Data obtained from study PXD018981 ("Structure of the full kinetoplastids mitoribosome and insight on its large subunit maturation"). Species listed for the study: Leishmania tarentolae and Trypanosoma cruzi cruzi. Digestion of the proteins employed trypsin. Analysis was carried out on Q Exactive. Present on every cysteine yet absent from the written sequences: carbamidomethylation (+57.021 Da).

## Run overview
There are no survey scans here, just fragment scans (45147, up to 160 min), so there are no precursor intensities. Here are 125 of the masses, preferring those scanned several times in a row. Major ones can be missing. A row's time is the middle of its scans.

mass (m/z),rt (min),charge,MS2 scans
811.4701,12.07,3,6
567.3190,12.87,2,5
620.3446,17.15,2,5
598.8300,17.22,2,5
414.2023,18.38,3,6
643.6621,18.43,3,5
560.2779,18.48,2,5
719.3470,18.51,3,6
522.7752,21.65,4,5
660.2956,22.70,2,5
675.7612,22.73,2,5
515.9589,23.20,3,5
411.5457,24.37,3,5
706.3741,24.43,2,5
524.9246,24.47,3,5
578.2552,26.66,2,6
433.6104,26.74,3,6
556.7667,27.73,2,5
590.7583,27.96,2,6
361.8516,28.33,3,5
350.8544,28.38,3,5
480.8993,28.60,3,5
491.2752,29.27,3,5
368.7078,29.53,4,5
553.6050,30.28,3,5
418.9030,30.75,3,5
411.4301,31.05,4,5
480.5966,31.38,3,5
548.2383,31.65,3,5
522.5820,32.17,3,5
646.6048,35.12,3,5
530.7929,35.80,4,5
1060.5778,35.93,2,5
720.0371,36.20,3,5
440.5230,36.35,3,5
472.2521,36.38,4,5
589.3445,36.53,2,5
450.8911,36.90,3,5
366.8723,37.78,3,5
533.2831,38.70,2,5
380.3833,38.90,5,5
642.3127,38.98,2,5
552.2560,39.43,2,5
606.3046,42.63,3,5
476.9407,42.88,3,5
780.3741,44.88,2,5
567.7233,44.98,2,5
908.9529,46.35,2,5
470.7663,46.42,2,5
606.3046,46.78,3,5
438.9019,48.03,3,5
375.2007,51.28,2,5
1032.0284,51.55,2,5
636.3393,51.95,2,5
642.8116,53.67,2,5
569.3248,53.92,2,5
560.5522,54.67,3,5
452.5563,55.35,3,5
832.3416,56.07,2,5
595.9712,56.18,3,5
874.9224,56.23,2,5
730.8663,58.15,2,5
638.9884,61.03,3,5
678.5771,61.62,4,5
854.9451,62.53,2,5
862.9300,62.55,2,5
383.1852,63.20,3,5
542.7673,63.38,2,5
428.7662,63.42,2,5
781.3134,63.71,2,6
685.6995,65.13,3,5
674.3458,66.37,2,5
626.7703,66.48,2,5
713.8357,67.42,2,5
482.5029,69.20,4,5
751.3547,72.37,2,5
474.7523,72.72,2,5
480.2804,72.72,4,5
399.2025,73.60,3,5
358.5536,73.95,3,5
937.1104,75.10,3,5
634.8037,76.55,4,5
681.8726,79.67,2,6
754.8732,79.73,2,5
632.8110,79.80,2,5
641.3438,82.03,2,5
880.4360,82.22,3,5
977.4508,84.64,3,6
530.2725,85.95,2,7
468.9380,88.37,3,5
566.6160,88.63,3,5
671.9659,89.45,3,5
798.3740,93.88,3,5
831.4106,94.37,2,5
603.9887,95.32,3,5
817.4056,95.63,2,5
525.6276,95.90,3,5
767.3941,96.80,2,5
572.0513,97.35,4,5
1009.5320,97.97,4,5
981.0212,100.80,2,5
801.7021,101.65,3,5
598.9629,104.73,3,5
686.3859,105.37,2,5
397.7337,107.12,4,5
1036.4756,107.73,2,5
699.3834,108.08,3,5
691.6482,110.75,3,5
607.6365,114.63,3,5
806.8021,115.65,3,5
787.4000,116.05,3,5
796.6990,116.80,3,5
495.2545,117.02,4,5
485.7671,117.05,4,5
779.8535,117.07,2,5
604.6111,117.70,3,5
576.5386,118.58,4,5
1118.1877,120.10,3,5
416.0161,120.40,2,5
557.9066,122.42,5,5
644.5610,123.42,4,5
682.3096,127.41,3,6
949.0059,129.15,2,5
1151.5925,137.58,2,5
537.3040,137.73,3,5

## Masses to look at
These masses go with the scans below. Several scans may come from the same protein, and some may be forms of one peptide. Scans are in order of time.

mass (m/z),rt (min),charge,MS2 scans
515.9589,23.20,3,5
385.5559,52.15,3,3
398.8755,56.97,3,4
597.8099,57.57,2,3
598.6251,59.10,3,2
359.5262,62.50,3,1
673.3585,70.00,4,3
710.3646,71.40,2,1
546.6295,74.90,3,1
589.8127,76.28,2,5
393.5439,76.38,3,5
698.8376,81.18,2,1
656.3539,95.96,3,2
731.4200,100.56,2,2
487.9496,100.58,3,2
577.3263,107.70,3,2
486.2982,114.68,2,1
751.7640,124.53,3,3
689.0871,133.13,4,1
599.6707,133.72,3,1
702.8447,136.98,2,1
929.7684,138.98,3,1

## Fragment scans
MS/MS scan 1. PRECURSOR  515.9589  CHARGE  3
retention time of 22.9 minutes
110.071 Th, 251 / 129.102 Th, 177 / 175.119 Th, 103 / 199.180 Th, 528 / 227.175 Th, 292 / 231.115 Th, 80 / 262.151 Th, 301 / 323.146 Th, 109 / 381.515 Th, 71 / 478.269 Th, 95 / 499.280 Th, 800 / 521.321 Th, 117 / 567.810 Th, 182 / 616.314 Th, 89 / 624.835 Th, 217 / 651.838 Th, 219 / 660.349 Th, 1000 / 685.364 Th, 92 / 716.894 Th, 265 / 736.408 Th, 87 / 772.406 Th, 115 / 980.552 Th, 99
Explained peaks: 110.071: H immonium, 175.119: y1, 199.180: a2, 227.175: b2, 262.151: y2, 323.146: ANH internal, 499.280: y8^2, 567.810: y9^2, 616.314: y10-NH3^2, 624.835: y10^2, 651.838: y11-NH3^2, 660.349: y11^2, 716.894: y12^2, 736.408: PKPQRE internal, 772.406: y6
Proposed peptides: {"ILANHPKPQRESR": "85%", "LLANHPKPQRESR": "10%"}
The sequence fits with Ile and with Leu.

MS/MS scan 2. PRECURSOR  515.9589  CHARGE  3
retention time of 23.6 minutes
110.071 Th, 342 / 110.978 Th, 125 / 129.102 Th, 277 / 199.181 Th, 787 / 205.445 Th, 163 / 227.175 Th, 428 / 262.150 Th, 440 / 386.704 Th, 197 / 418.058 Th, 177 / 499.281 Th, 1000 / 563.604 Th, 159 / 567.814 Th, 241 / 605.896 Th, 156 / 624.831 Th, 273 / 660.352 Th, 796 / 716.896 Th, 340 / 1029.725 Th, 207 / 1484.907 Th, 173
The same precursor as scan 1. Recurring here: scan 1's b2, y2, y8^2, y9^2, y10^2, y11^2 and y12^2.
Explained peaks: 110.071: H immonium, 199.181: a2, 227.175: b2, 262.150: y2, 386.704: y6^2, 499.281: y8^2, 567.814: y9^2, 624.831: y10^2, 660.352: y11^2, 716.896: y12^2
Proposed peptides: {"ILANHPKPQRESR": "85%", "LLANHPKPQRESR": "10%"}
The sequence fits with Ile and with Leu.

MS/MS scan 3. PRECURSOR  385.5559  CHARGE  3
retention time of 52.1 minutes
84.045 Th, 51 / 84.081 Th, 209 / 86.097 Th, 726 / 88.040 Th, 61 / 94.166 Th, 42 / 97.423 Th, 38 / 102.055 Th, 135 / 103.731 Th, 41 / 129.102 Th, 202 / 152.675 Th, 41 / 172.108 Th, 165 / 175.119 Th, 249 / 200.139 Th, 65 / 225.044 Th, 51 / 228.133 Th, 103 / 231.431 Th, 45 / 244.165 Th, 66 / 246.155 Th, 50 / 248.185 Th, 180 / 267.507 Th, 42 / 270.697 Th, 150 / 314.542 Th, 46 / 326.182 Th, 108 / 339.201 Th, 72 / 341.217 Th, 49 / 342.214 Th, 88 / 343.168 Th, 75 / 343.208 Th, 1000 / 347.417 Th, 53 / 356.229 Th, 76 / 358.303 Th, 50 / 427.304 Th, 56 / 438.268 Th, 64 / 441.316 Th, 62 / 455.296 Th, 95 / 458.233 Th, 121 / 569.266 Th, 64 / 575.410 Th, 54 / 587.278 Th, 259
Explained peaks: 84.045: E-H2O immonium, 84.081: K-NH3 immonium, 86.097: L/I immonium, 88.040: D immonium, 102.055: E immonium, 172.108: y3^2, 175.119: y1, 200.139: NL-CO internal, 228.133: NL internal, 246.155: y2, 326.182: y3-NH3, 341.217: NLI internal, 342.214: b3, 343.208: y3, 356.229: KNL internal, 427.304: a4, 438.268: b4-NH3, 455.296: b4, 458.233: y4, 569.266: y5-H2O, 587.278: y5
Proposed peptides: {"VKNLIEDPAR": "99%"}

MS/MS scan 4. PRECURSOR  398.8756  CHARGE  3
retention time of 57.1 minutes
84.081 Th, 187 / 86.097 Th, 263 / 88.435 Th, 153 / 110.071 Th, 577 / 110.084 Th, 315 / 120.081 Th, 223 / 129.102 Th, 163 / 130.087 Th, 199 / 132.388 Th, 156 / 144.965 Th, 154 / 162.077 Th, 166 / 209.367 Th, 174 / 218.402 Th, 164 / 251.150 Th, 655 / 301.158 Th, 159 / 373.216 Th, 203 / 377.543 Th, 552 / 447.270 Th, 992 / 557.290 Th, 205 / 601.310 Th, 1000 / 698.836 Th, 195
Explained peaks: 86.097: L/I immonium, 110.071: H immonium, 251.150: b2, 301.158: y5^2, 373.216: y3, 377.543: p-CH4SO^3, 447.270: b4, 601.310: y5
Proposed peptides: {"HLPVM[Oxidation]PMTPR": "90%"}

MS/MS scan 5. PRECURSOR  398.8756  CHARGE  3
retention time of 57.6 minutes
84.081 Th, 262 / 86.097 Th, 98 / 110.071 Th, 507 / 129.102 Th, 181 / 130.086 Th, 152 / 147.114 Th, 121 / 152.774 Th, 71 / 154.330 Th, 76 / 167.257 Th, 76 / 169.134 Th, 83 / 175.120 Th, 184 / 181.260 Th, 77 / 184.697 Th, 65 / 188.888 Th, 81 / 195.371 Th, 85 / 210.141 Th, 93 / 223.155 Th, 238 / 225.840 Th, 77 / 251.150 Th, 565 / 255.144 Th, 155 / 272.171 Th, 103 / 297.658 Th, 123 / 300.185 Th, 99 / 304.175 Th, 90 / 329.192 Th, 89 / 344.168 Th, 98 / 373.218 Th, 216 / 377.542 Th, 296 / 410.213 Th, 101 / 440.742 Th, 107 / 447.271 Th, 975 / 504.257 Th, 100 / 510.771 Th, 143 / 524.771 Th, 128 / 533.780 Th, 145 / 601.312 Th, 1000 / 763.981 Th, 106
The same precursor as scan 4 and at about the same time. Recurring here: scan 4's b2, b4, y3 and y5.
Explained peaks: 86.097: L/I immonium, 110.071: H immonium, 175.120: y1, 223.155: a2, 251.150: b2, 255.144: y2-NH3, 272.171: y2, 297.658: b5^2, 373.218: y3, 377.542: p-CH4SO^3, 447.271: b4, 504.257: y4, 601.312: y5
Proposed peptides: {"HLPVM[Oxidation]PMTPR": "99%"}

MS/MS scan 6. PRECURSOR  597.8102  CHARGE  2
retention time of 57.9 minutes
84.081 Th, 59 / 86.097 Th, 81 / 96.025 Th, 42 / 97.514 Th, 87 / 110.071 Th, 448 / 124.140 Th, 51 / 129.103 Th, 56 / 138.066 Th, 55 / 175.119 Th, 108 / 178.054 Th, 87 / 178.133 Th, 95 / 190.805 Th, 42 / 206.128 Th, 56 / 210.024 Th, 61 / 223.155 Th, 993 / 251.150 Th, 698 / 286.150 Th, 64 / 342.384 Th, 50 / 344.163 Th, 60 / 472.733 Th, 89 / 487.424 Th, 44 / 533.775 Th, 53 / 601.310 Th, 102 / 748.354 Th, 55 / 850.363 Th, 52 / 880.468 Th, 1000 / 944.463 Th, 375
Same neutral mass as scan 5, in a different charge state and at about the same time. The peaks in common include that scan's b2, y1 and y5.
Explained peaks: 86.097: L/I immonium, 110.071: H immonium, 175.119: y1, 223.155: a2, 251.150: b2, 344.163: PVM[Oxidation] internal, 472.733: y8^2, 601.310: y5, 748.354: y6, 880.468: y8-CH4SO, 944.463: y8
Proposed peptides: {"HLPVM[Oxidation]PMTPR": "85%", "HLPVMPM[Oxidation]TPR": "5%"}
Same sequence; the site is what is uncertain.

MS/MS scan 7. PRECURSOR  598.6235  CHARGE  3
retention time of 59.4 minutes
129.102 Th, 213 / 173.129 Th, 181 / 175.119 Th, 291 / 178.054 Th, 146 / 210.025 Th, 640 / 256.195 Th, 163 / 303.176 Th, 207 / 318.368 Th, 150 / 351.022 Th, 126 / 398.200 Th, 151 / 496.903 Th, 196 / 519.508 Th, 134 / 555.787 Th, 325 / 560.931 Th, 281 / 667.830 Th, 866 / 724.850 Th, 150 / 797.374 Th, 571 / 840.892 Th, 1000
Explained peaks: 173.129: a2, 175.119: y1, 303.176: y2, 555.787: y8^2, 560.931: y14^3, 667.830: y10^2, 797.374: y13^2, 840.892: y14^2
Proposed peptides: {"ISSGDHSPYRYVEQR": "90%"}

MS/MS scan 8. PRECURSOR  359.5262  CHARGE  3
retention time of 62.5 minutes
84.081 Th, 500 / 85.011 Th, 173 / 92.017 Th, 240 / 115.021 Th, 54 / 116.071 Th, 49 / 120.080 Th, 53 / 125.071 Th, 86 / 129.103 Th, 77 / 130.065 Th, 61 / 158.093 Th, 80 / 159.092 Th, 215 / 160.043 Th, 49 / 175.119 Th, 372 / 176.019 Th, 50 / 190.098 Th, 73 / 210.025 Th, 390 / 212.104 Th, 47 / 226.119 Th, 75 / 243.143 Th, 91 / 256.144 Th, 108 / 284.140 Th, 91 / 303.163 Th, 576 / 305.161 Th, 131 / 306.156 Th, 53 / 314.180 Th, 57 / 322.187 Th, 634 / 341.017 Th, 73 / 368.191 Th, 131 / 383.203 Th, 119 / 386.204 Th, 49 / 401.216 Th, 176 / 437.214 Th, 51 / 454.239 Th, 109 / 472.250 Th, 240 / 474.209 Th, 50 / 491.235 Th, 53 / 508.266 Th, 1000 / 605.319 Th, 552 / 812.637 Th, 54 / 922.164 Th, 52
Explained peaks: 84.081: K-NH3 immonium, 120.080: F immonium, 158.093: y1-NH3, 159.092: W immonium, 175.119: y1, 226.119: b2-NH3, 243.143: b2, 256.144: PW-CO internal, 284.140: PW internal, 303.163: y4^2, 305.161: y2-NH3, 322.187: y2, 383.203: b4-H2O, 401.216: b4, 454.239: b5-H2O, 472.250: b5, 491.235: y3-NH3, 508.266: y3, 605.319: y4
Proposed peptides: {"NKGTAPWFR": "99%"}

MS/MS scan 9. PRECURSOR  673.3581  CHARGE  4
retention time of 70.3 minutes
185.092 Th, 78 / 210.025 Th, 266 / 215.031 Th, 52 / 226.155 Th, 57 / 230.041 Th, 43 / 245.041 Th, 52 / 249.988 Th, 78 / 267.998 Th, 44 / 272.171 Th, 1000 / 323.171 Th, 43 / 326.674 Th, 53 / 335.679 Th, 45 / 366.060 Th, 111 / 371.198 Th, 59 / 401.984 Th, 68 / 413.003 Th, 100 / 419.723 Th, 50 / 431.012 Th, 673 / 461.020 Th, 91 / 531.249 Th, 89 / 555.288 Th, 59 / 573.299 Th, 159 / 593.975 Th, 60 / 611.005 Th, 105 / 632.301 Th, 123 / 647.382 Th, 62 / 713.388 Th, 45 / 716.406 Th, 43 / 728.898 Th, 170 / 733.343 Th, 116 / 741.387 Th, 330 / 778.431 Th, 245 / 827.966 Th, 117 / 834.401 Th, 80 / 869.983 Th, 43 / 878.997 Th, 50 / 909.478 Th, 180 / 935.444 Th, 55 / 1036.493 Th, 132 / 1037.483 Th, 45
Explained peaks: 226.155: PK internal, 272.171: y2, 323.171: PPQ internal, 326.674: b6-H2O^2, 335.679: b6^2, 371.198: b7^2, 419.723: b8^2, 531.249: y5, 555.288: b5-H2O, 573.299: b5, 632.301: y6, 647.382: PKPPQV internal, 713.388: a7, 728.898: b14^2, 733.343: y7, 741.387: b7, 778.431: b15^2, 827.966: b16^2, 834.401: y8, 869.983: b17-NH3^2, 909.478: b9, 935.444: y9, 1036.493: y10
Proposed peptides: {"RSVETPAPAPKPPQVVTTTTTGSDPR": "99%"}

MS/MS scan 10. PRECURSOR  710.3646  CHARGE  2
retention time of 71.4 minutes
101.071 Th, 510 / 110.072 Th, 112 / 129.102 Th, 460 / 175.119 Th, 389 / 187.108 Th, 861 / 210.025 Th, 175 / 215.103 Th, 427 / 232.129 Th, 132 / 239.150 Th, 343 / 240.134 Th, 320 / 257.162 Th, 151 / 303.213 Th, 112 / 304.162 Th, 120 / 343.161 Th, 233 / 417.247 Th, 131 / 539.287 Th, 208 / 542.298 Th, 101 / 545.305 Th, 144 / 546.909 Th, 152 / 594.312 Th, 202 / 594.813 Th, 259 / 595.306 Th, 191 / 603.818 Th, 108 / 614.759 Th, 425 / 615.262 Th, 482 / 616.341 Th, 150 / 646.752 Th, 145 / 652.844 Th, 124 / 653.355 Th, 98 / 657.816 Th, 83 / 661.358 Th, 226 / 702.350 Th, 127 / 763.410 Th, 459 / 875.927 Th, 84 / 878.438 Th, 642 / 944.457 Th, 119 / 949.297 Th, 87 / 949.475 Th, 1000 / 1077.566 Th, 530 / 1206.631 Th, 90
Explained peaks: 101.071: Q immonium, 175.119: y1, 187.108: a2, 215.103: b2, 257.162: QK internal, 304.162: y2, 343.161: b3, 417.247: y3, 539.287: y9^2, 542.298: b5, 545.305: y4, 594.312: y10-H2O^2, 594.813: y10-H2O^2 13C, 616.341: y5, 652.844: y11^2, 763.410: y6, 878.438: y7, 949.475: y8, 1077.566: y9
Proposed peptides: {"DVQKADFAQIER": "99%"}

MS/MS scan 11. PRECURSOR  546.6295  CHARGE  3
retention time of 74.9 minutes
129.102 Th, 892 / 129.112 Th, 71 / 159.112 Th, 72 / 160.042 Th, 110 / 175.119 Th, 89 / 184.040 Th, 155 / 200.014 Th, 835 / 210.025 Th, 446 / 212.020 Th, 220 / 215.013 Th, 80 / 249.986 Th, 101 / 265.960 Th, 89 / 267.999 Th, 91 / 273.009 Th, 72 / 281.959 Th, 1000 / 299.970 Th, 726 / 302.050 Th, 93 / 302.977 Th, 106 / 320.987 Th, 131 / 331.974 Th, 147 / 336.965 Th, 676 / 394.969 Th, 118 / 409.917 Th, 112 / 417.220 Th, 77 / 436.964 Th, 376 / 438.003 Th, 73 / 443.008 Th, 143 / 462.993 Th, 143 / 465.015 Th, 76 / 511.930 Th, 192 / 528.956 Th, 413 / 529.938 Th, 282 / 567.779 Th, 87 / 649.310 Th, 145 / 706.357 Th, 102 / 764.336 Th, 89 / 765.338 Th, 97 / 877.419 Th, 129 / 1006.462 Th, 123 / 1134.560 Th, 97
Explained peaks: 175.119: y1, 417.220: y3, 567.779: y9^2, 649.310: y5, 764.336: y6, 877.419: y7, 1006.462: y8, 1134.560: y9
Proposed peptides: {"VKYLKELDTMNQR": "90%"}

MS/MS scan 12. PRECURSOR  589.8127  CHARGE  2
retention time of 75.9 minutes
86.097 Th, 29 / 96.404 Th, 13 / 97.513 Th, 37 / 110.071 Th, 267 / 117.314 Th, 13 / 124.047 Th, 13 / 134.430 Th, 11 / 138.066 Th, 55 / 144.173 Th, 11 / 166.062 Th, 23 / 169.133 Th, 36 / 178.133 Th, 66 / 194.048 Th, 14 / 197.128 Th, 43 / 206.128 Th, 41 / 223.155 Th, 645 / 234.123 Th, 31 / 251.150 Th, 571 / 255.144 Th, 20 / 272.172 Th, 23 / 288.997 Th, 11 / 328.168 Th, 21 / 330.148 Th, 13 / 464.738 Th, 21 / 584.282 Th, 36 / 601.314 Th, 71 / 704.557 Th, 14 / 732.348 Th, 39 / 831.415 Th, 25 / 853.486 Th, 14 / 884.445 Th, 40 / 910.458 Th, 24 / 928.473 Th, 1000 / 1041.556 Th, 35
Compared with scan 5, this peptide measures about 15.99 Da lighter. Shared peaks include scan 5's b2, y2 and y5.
Explained peaks: 86.097: L/I immonium, 110.071: H immonium, 169.133: PV-CO internal, 197.128: PV internal, 223.155: a2, 251.150: b2, 255.144: y2-NH3, 272.172: y2, 328.168: PVM internal, 330.148: PMT internal, 464.738: y8^2, 584.282: y5-NH3, 601.314: y5, 732.348: y6, 831.415: y7, 910.458: y8-H2O, 928.473: y8, 1041.556: y9
Proposed peptides: {"HLPVMPMTPR": "99%"}

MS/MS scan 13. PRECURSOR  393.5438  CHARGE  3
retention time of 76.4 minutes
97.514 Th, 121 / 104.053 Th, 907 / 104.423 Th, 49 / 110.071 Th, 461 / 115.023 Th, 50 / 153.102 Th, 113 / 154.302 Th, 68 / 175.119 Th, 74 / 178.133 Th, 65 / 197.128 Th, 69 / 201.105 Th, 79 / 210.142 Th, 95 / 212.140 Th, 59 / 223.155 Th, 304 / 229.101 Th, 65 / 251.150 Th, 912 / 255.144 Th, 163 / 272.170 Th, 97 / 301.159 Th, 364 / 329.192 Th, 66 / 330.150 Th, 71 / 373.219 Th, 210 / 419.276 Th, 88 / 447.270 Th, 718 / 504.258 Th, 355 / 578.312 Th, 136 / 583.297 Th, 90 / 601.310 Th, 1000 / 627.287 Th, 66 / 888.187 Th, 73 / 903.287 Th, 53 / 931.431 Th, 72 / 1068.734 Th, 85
Same neutral mass as scan 12, at another charge and at about the same time. Recurring here: that scan's b2, y2 and y5.
Explained peaks: 104.053: M immonium, 110.071: H immonium, 175.119: y1, 197.128: PV internal, 201.105: MP-CO internal, 223.155: a2, 229.101: MP internal, 251.150: b2, 255.144: y2-NH3, 272.170: y2, 301.159: y5^2, 330.150: PMT internal, 373.219: y3, 419.276: a4, 447.270: b4, 504.258: y4, 578.312: b5, 583.297: y5-H2O, 601.310: y5
Proposed peptides: {"HLPVMPMTPR": "99%"}

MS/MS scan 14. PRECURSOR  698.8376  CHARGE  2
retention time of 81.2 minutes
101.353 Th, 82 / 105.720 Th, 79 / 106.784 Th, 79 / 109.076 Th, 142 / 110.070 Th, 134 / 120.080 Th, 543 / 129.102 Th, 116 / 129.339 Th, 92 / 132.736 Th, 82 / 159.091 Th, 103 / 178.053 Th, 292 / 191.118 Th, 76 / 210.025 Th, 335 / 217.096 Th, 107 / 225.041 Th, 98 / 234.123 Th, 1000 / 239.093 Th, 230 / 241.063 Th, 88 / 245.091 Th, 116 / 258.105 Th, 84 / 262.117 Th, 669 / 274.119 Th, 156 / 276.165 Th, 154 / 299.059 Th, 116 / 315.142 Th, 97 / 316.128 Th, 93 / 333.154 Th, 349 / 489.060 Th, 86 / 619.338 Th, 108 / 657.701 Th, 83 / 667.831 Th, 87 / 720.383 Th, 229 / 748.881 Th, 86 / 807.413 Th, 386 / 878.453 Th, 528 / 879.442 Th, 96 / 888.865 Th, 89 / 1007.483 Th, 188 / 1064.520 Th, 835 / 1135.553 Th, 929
Explained peaks: 120.080: F immonium, 234.123: a2, 245.091: b2-NH3, 258.105: AGE internal, 262.117: b2, 276.165: y2, 315.142: b3-H2O, 316.128: b3-NH3, 333.154: b3, 619.338: y5, 720.383: y6, 807.413: y7, 878.453: y8, 1064.520: y10, 1135.553: y11
Proposed peptides: {"NFAGEASTTLETR": "99%"}

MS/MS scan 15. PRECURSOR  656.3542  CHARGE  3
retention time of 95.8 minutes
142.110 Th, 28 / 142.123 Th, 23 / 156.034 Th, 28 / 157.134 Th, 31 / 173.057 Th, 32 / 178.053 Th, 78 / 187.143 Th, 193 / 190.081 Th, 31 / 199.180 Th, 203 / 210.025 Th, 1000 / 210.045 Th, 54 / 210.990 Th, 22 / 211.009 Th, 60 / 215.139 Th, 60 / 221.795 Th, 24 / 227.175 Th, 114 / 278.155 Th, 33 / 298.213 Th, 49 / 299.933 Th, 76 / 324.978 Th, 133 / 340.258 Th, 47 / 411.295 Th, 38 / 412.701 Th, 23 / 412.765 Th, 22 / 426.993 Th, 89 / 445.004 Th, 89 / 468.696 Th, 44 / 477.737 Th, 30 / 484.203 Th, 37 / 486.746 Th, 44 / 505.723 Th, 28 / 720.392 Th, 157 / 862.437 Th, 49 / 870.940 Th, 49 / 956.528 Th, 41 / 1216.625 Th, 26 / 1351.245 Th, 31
Explained peaks: 173.057: y2-NH3, 190.081: y2, 199.180: a2, 227.175: b2, 340.258: b3, 411.295: b4, 870.940: y16^2
Proposed peptides: {"LLLAIQETKEHELGTTGN": "60%", "other": "40%"}

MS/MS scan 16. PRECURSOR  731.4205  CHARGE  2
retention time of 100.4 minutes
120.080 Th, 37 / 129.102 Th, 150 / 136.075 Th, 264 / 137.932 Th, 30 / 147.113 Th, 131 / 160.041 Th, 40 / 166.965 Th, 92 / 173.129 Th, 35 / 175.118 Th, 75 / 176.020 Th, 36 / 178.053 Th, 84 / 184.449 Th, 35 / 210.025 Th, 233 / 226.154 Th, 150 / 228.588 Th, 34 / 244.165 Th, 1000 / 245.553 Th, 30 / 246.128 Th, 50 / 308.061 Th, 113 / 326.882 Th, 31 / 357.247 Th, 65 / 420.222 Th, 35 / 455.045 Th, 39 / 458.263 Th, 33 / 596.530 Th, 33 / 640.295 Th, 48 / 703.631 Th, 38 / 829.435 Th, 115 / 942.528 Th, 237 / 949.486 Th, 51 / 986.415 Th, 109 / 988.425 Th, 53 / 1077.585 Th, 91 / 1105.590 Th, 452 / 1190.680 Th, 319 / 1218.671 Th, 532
Explained peaks: 129.102: y1-H2O, 136.075: Y immonium, 147.113: y1, 173.129: a2, 226.154: y2-H2O, 244.165: y2, 357.247: y3, 829.435: b7, 942.528: b8, 1105.590: b9, 1190.680: a10, 1218.671: b10
Proposed peptides: {"SLTREELLYLPK": "90%"}

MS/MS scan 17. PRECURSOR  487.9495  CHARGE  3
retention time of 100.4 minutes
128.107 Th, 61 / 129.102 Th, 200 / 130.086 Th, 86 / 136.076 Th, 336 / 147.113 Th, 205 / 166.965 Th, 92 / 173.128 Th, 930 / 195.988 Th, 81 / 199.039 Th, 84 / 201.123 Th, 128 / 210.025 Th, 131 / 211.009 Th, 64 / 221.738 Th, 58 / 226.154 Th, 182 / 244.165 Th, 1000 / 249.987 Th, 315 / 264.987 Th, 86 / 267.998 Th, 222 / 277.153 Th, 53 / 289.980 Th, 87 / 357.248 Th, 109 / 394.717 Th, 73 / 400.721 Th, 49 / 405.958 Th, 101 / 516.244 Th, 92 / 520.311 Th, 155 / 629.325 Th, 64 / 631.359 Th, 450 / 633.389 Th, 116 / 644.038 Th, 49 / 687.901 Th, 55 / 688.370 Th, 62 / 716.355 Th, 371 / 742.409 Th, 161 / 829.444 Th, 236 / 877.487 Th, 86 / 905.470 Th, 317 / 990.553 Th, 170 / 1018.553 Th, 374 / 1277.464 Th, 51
Same neutral mass as scan 16, at another charge and at about the same time. Recurring here: that scan's b7, y1, y2 and y3.
Explained peaks: 129.102: y1-H2O, 130.086: y1-NH3, 136.076: Y immonium, 147.113: y1, 173.128: a2, 201.123: b2, 226.154: y2-H2O, 244.165: y2, 277.153: LY internal, 357.248: y3, 520.311: y4, 631.359: y10^2, 633.389: y5, 687.901: y11^2, 716.355: b6, 829.444: b7
Proposed peptides: {"SLTREELLYLPK": "99%"}

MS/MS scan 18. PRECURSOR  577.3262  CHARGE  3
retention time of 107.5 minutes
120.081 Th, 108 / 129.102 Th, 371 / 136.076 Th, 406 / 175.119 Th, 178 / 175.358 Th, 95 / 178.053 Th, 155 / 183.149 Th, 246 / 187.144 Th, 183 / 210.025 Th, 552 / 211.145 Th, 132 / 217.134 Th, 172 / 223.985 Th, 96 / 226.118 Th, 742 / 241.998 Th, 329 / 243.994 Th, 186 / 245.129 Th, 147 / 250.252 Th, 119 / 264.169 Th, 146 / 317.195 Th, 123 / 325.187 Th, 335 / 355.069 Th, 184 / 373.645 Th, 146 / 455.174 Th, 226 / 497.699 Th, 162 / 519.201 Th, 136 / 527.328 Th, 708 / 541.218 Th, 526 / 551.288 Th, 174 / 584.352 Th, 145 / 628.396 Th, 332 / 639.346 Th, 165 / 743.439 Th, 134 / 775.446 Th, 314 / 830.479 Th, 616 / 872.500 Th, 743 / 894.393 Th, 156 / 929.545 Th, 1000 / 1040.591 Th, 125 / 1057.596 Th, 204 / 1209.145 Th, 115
Explained peaks: 120.081: F immonium, 136.076: Y immonium, 175.119: y1, 264.169: y5^2, 317.195: y3, 527.328: y5, 551.288: b5, 775.446: y7, 872.500: y8
Proposed peptides: {"AKYTSPPLPFTPLAAR": "75%", "AKYTSPPIPFTPLAAR": "15%"}
The sequence fits with Ile and with Leu.

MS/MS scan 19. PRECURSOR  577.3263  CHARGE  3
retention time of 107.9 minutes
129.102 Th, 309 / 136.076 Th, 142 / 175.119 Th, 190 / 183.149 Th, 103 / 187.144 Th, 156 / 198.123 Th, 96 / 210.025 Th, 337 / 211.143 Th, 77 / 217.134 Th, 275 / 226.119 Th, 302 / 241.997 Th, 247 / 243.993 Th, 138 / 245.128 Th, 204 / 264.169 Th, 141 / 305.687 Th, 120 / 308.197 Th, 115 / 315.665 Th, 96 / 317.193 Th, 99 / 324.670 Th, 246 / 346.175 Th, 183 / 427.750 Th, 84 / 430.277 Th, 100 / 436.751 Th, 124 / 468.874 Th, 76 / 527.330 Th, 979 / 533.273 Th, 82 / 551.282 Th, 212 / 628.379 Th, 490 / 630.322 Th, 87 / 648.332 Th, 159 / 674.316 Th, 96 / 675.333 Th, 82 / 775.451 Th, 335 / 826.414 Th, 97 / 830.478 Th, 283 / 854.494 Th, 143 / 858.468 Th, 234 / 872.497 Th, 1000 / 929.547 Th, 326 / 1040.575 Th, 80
Explained peaks: 136.076: Y immonium, 175.119: y1, 183.149: PL-CO internal, 211.143: PL internal, 217.134: PF-CO internal, 245.128: PF internal, 264.169: y5^2, 305.687: y6-H2O^2, 308.197: PPL internal, 315.665: b6-H2O^2, 317.193: y3, 324.670: b6^2, 346.175: b3-NH3, 427.750: y8-H2O^2, 430.277: y4, 436.751: y8^2, 527.330: y5, 533.273: b5-H2O, 551.282: b5, 628.379: y6, 630.322: b6-H2O, 648.332: b6, 775.451: y7, 830.478: a8, 854.494: y8-H2O, 858.468: b8, 872.497: y8
Proposed peptides: {"AKYTSPPLPFTPLAAR": "80%", "AKYTSPPIPFTPLAAR": "20%"}
The sequence fits with Ile and with Leu.

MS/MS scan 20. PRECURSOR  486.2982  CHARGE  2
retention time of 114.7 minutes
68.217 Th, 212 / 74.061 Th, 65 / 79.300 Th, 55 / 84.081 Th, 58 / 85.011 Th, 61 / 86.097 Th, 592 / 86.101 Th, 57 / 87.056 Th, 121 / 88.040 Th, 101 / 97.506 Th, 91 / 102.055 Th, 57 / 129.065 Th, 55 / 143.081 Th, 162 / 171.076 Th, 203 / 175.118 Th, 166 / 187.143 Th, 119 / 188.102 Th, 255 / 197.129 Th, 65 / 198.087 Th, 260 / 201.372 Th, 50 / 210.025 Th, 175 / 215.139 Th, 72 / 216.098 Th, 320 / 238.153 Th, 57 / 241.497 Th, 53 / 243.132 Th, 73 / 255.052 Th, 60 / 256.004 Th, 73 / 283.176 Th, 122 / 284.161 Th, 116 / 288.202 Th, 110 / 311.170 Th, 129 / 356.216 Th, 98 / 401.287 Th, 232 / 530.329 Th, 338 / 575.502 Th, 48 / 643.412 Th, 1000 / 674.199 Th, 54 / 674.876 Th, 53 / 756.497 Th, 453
Explained peaks: 74.061: T immonium, 86.097: L/I immonium, 87.056: a1, 102.055: E immonium, 175.118: y1, 187.143: TI-CO internal, 188.102: a2, 197.129: TI-H2O internal, 198.087: b2-H2O, 215.139: TI internal, 216.098: b2, 243.132: LE internal, 288.202: y2, 311.170: b3-H2O, 356.216: ILE internal, 401.287: y3, 530.329: y4, 643.412: y5, 756.497: y6
Proposed peptides: {"NTILEILR": "99%"}

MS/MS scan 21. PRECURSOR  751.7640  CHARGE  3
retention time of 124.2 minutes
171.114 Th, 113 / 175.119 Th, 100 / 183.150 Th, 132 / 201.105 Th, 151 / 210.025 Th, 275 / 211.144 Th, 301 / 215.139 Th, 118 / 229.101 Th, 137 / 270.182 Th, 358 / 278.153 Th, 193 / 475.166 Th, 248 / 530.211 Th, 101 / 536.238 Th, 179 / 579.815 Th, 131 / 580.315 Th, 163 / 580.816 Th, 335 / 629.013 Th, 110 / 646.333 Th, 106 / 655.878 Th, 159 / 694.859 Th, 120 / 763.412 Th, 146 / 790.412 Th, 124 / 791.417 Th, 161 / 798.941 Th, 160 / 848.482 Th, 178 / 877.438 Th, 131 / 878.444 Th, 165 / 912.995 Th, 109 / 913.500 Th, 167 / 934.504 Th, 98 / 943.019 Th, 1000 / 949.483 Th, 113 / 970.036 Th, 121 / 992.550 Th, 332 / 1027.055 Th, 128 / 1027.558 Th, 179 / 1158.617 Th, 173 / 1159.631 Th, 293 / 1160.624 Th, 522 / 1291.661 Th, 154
Relative to scan 10, the neutral mass is about 833.56 Da heavier. Shared peaks include scan 10's y1, y6, y7 and y8.
Explained peaks: 171.114: b2, 175.119: y1, 270.182: b3, 763.412: y6, 878.444: y7, 934.504: y16-NH3^2, 943.019: y16^2, 949.483: y8, 992.550: y17^2
Proposed peptides: {"GLVVPVLRDVQKADFAQIER": "90%"}

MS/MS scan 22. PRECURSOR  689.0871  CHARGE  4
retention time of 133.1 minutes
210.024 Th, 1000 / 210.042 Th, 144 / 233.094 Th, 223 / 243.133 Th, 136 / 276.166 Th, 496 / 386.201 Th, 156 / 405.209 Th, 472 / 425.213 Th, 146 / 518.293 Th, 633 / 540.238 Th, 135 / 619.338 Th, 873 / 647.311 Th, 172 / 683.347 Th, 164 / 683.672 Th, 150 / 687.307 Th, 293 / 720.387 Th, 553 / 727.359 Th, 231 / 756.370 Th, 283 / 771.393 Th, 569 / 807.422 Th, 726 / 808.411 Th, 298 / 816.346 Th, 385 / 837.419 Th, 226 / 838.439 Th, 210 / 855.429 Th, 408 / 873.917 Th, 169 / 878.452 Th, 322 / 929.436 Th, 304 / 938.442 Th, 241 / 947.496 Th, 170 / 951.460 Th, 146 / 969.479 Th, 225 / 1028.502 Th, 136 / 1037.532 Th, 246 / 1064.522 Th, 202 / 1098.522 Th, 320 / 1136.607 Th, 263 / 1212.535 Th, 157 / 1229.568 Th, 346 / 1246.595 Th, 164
Relative to scan 14, the neutral mass is about 1356.66 Da heavier. The peaks in common include scan 14's y2, y5, y6, y7, y8 and y10.
Explained peaks: 233.094: a2, 243.133: EL internal, 276.166: y2, 405.209: y3, 518.293: y4, 619.338: y5, 720.387: y6, 727.359: b12-H2O^2, 756.370: b6, 807.422: y7, 837.419: b7-H2O, 855.429: b7, 873.917: b15^2, 878.452: y8, 929.436: b16-H2O^2, 938.442: b16^2, 951.460: b8-H2O, 969.479: b8, 1064.522: y10, 1098.522: b9, 1212.535: b10-NH3, 1229.568: b10
Proposed peptides: {"EMPRELVNEMKNFAGEASTTLETR": "99%"}

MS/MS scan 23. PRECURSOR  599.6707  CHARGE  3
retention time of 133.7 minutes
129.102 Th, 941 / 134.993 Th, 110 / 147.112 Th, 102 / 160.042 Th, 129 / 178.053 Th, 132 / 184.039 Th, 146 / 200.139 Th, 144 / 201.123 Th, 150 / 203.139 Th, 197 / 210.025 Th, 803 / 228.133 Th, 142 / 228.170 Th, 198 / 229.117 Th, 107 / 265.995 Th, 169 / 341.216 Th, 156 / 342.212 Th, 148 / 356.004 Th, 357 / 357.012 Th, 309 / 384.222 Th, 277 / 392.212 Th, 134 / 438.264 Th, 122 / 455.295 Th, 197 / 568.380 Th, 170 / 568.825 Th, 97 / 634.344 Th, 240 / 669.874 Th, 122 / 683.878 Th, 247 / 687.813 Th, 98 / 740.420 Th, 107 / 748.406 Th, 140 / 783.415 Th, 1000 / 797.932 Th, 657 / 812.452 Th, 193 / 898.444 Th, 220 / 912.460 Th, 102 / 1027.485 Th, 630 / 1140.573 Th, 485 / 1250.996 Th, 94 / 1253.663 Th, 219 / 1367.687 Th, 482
Explained peaks: 203.139: y2, 228.170: b2, 341.216: NLI internal, 342.212: b3, 455.295: b4, 568.380: b5, 568.825: b10^2, 634.344: b11^2, 683.878: b12^2, 740.420: b13^2, 797.932: b14^2, 812.452: b7
Proposed peptides: {"VKNLIEDPARMVLDLA": "99%"}

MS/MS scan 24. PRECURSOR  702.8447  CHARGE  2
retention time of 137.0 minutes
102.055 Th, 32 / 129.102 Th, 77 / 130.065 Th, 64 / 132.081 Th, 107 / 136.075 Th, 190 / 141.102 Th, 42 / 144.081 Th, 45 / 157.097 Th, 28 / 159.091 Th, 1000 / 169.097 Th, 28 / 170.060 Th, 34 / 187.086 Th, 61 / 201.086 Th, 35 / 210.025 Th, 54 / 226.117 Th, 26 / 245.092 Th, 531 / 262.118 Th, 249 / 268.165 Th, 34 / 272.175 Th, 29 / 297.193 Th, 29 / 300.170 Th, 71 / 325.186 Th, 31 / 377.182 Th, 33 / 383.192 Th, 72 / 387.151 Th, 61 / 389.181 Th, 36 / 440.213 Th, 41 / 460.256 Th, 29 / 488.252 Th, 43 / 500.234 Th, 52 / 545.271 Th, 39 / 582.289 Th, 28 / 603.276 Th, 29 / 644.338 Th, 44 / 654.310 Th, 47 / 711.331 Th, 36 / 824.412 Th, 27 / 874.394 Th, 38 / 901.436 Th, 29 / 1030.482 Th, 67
Explained peaks: 102.055: E immonium, 129.102: a2, 136.075: Y immonium, 141.102: PA-CO internal, 157.097: b2, 159.091: W immonium, 169.097: PA internal, 201.086: AE internal, 226.117: GPA internal, 262.118: y2, 268.165: PAV internal, 272.175: LW-CO internal, 300.170: LW internal, 325.186: GPAV internal, 377.182: b4, 383.192: PAVD internal, 387.151: DAAE internal, 389.181: YGPA internal, 545.271: b6, 644.338: b7, 901.436: b10, 1030.482: b11
Proposed peptides: {"GVYGPAVDAAELWG": "99%"}

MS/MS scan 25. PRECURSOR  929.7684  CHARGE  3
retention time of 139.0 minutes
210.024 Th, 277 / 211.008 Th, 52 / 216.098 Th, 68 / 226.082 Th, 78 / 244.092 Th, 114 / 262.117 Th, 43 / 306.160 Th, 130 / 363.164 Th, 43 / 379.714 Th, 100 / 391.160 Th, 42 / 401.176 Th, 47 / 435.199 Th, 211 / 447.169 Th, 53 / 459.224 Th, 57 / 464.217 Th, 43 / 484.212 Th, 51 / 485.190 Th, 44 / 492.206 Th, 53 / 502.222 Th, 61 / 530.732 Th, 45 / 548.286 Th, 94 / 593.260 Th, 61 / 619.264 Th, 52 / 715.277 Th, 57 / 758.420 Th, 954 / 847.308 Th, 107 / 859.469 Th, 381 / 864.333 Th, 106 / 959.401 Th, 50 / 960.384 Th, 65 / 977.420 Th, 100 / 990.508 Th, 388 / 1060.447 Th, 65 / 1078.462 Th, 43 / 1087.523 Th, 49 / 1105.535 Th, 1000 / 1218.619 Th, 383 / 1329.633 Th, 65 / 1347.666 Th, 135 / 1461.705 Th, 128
Explained peaks: 216.098: SQ internal, 226.082: NE-H2O internal, 244.092: NE internal, 262.117: FN internal, 306.160: y2, 363.164: TFN internal, 379.714: y6^2, 391.160: FNE internal, 401.176: b4, 435.199: y3, 464.217: TTFN internal, 484.212: b5-H2O, 492.206: TFNE internal, 502.222: b5, 548.286: y4, 715.277: b7-H2O, 758.420: y6, 847.308: b8-NH3, 859.469: y7, 864.333: b8, 959.401: b9-H2O, 960.384: b9-NH3, 977.420: b9, 990.508: y8, 1060.447: b10-H2O, 1078.462: b10, 1087.523: y9-H2O, 1105.535: y9, 1218.619: y10, 1347.666: y11, 1461.705: y12
Proposed peptides: {"ASQNTCAMLTTFNEIDMTPLIEMR": "99%"}

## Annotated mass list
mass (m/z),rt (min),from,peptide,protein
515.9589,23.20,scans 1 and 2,ILANHPKPQRESR,Uncharacterized protein (A0A640KKH6)
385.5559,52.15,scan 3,VKNLIEDPAR,dihydrolipoyllysine-residue succinyltransferase (A0A2V2V5E2)
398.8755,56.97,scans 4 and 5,HLPVM[Oxidation]PMTPR,Uncharacterized protein (A0A640KKH6)
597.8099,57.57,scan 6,HLPVM[Oxidation]PMTPR (site uncertain),Uncharacterized protein (A0A640KKH6)
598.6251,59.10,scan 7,ISSGDHSPYRYVEQR,Uncharacterized protein (A0A2V2VPG6)
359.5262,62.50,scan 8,NKGTAPWFR,Uncharacterized protein (A0A640KI98)
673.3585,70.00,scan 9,RSVETPAPAPKPPQVVTTTTTGSDPR,dihydrolipoyllysine-residue succinyltransferase (A0A2V2V5E2)
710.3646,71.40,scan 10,DVQKADFAQIER,dihydrolipoyllysine-residue succinyltransferase (A0A2V2V5E2)
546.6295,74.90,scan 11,VKYLKELDTMNQR,Uncharacterized protein (A0A2V2VPG6)
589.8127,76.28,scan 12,HLPVMPMTPR,Uncharacterized protein (A0A640KKH6)
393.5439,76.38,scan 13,HLPVMPMTPR,Uncharacterized protein (A0A640KKH6)
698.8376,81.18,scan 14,NFAGEASTTLETR,Uncharacterized protein (A0A2V2VPG6)
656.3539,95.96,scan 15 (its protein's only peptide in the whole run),LLLAIQETKEHELGTTGN (uncertain),"Uncharacterized protein (A0A7J6YBU8), if the peptide is right (rests on one peptide)"
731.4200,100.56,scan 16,SLTREELLYLPK,Uncharacterized protein (A0A640KI98)
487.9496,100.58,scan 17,SLTREELLYLPK,Uncharacterized protein (A0A640KI98)
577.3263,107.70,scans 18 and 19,AKYTSPPLPFTPLAAR (I or L uncertain),Uncharacterized protein (A0A2V2VPG6)
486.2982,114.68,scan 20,NTILEILR,Uncharacterized protein (A0A2V2VPG6)
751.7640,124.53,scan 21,GLVVPVLRDVQKADFAQIER,dihydrolipoyllysine-residue succinyltransferase (A0A2V2V5E2)
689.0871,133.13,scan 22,EMPRELVNEMKNFAGEASTTLETR,Uncharacterized protein (A0A2V2VPG6)
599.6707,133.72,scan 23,VKNLIEDPARMVLDLA,dihydrolipoyllysine-residue succinyltransferase (A0A2V2V5E2)
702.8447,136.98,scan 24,GVYGPAVDAAELWG,Uncharacterized protein (A0A640KKH6)
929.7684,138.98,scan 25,ASQNTCAMLTTFNEIDMTPLIEMR,dihydrolipoyllysine-residue succinyltransferase (A0A2V2V5E2)

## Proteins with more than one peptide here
- Scans 1, 2, 4, 5, 6, 12, 13 and 24: 3 peptides of Uncharacterized protein (LtaPh_2807600, A0A640KKH6, Leishmania tarentolae). These scans cover residues 94-116 and 172-185 of its 185 residues.
- Scans 3, 9, 10, 21, 23 and 25: 6 peptides of dihydrolipoyllysine-residue succinyltransferase (C3747_334g25, A0A2V2V5E2, Trypanosoma cruzi). These scans cover residues 148-173, 192-215, 276-295 and 389-404 of its 404 residues.
- Scans 7, 11, 14, 18, 19, 20 and 22: 6 peptides of Uncharacterized protein (C3747_241g31, A0A2V2VPG6, Trypanosoma cruzi). These scans cover residues 42-49, 53-67, 120-135 and 270-306 of its 363 residues.
- Scans 8, 16 and 17: 2 peptides of Uncharacterized protein (LtaPh_2409100, A0A640KI98, Leishmania tarentolae). These scans cover residues 96-104 and 258-269 of its 811 residues.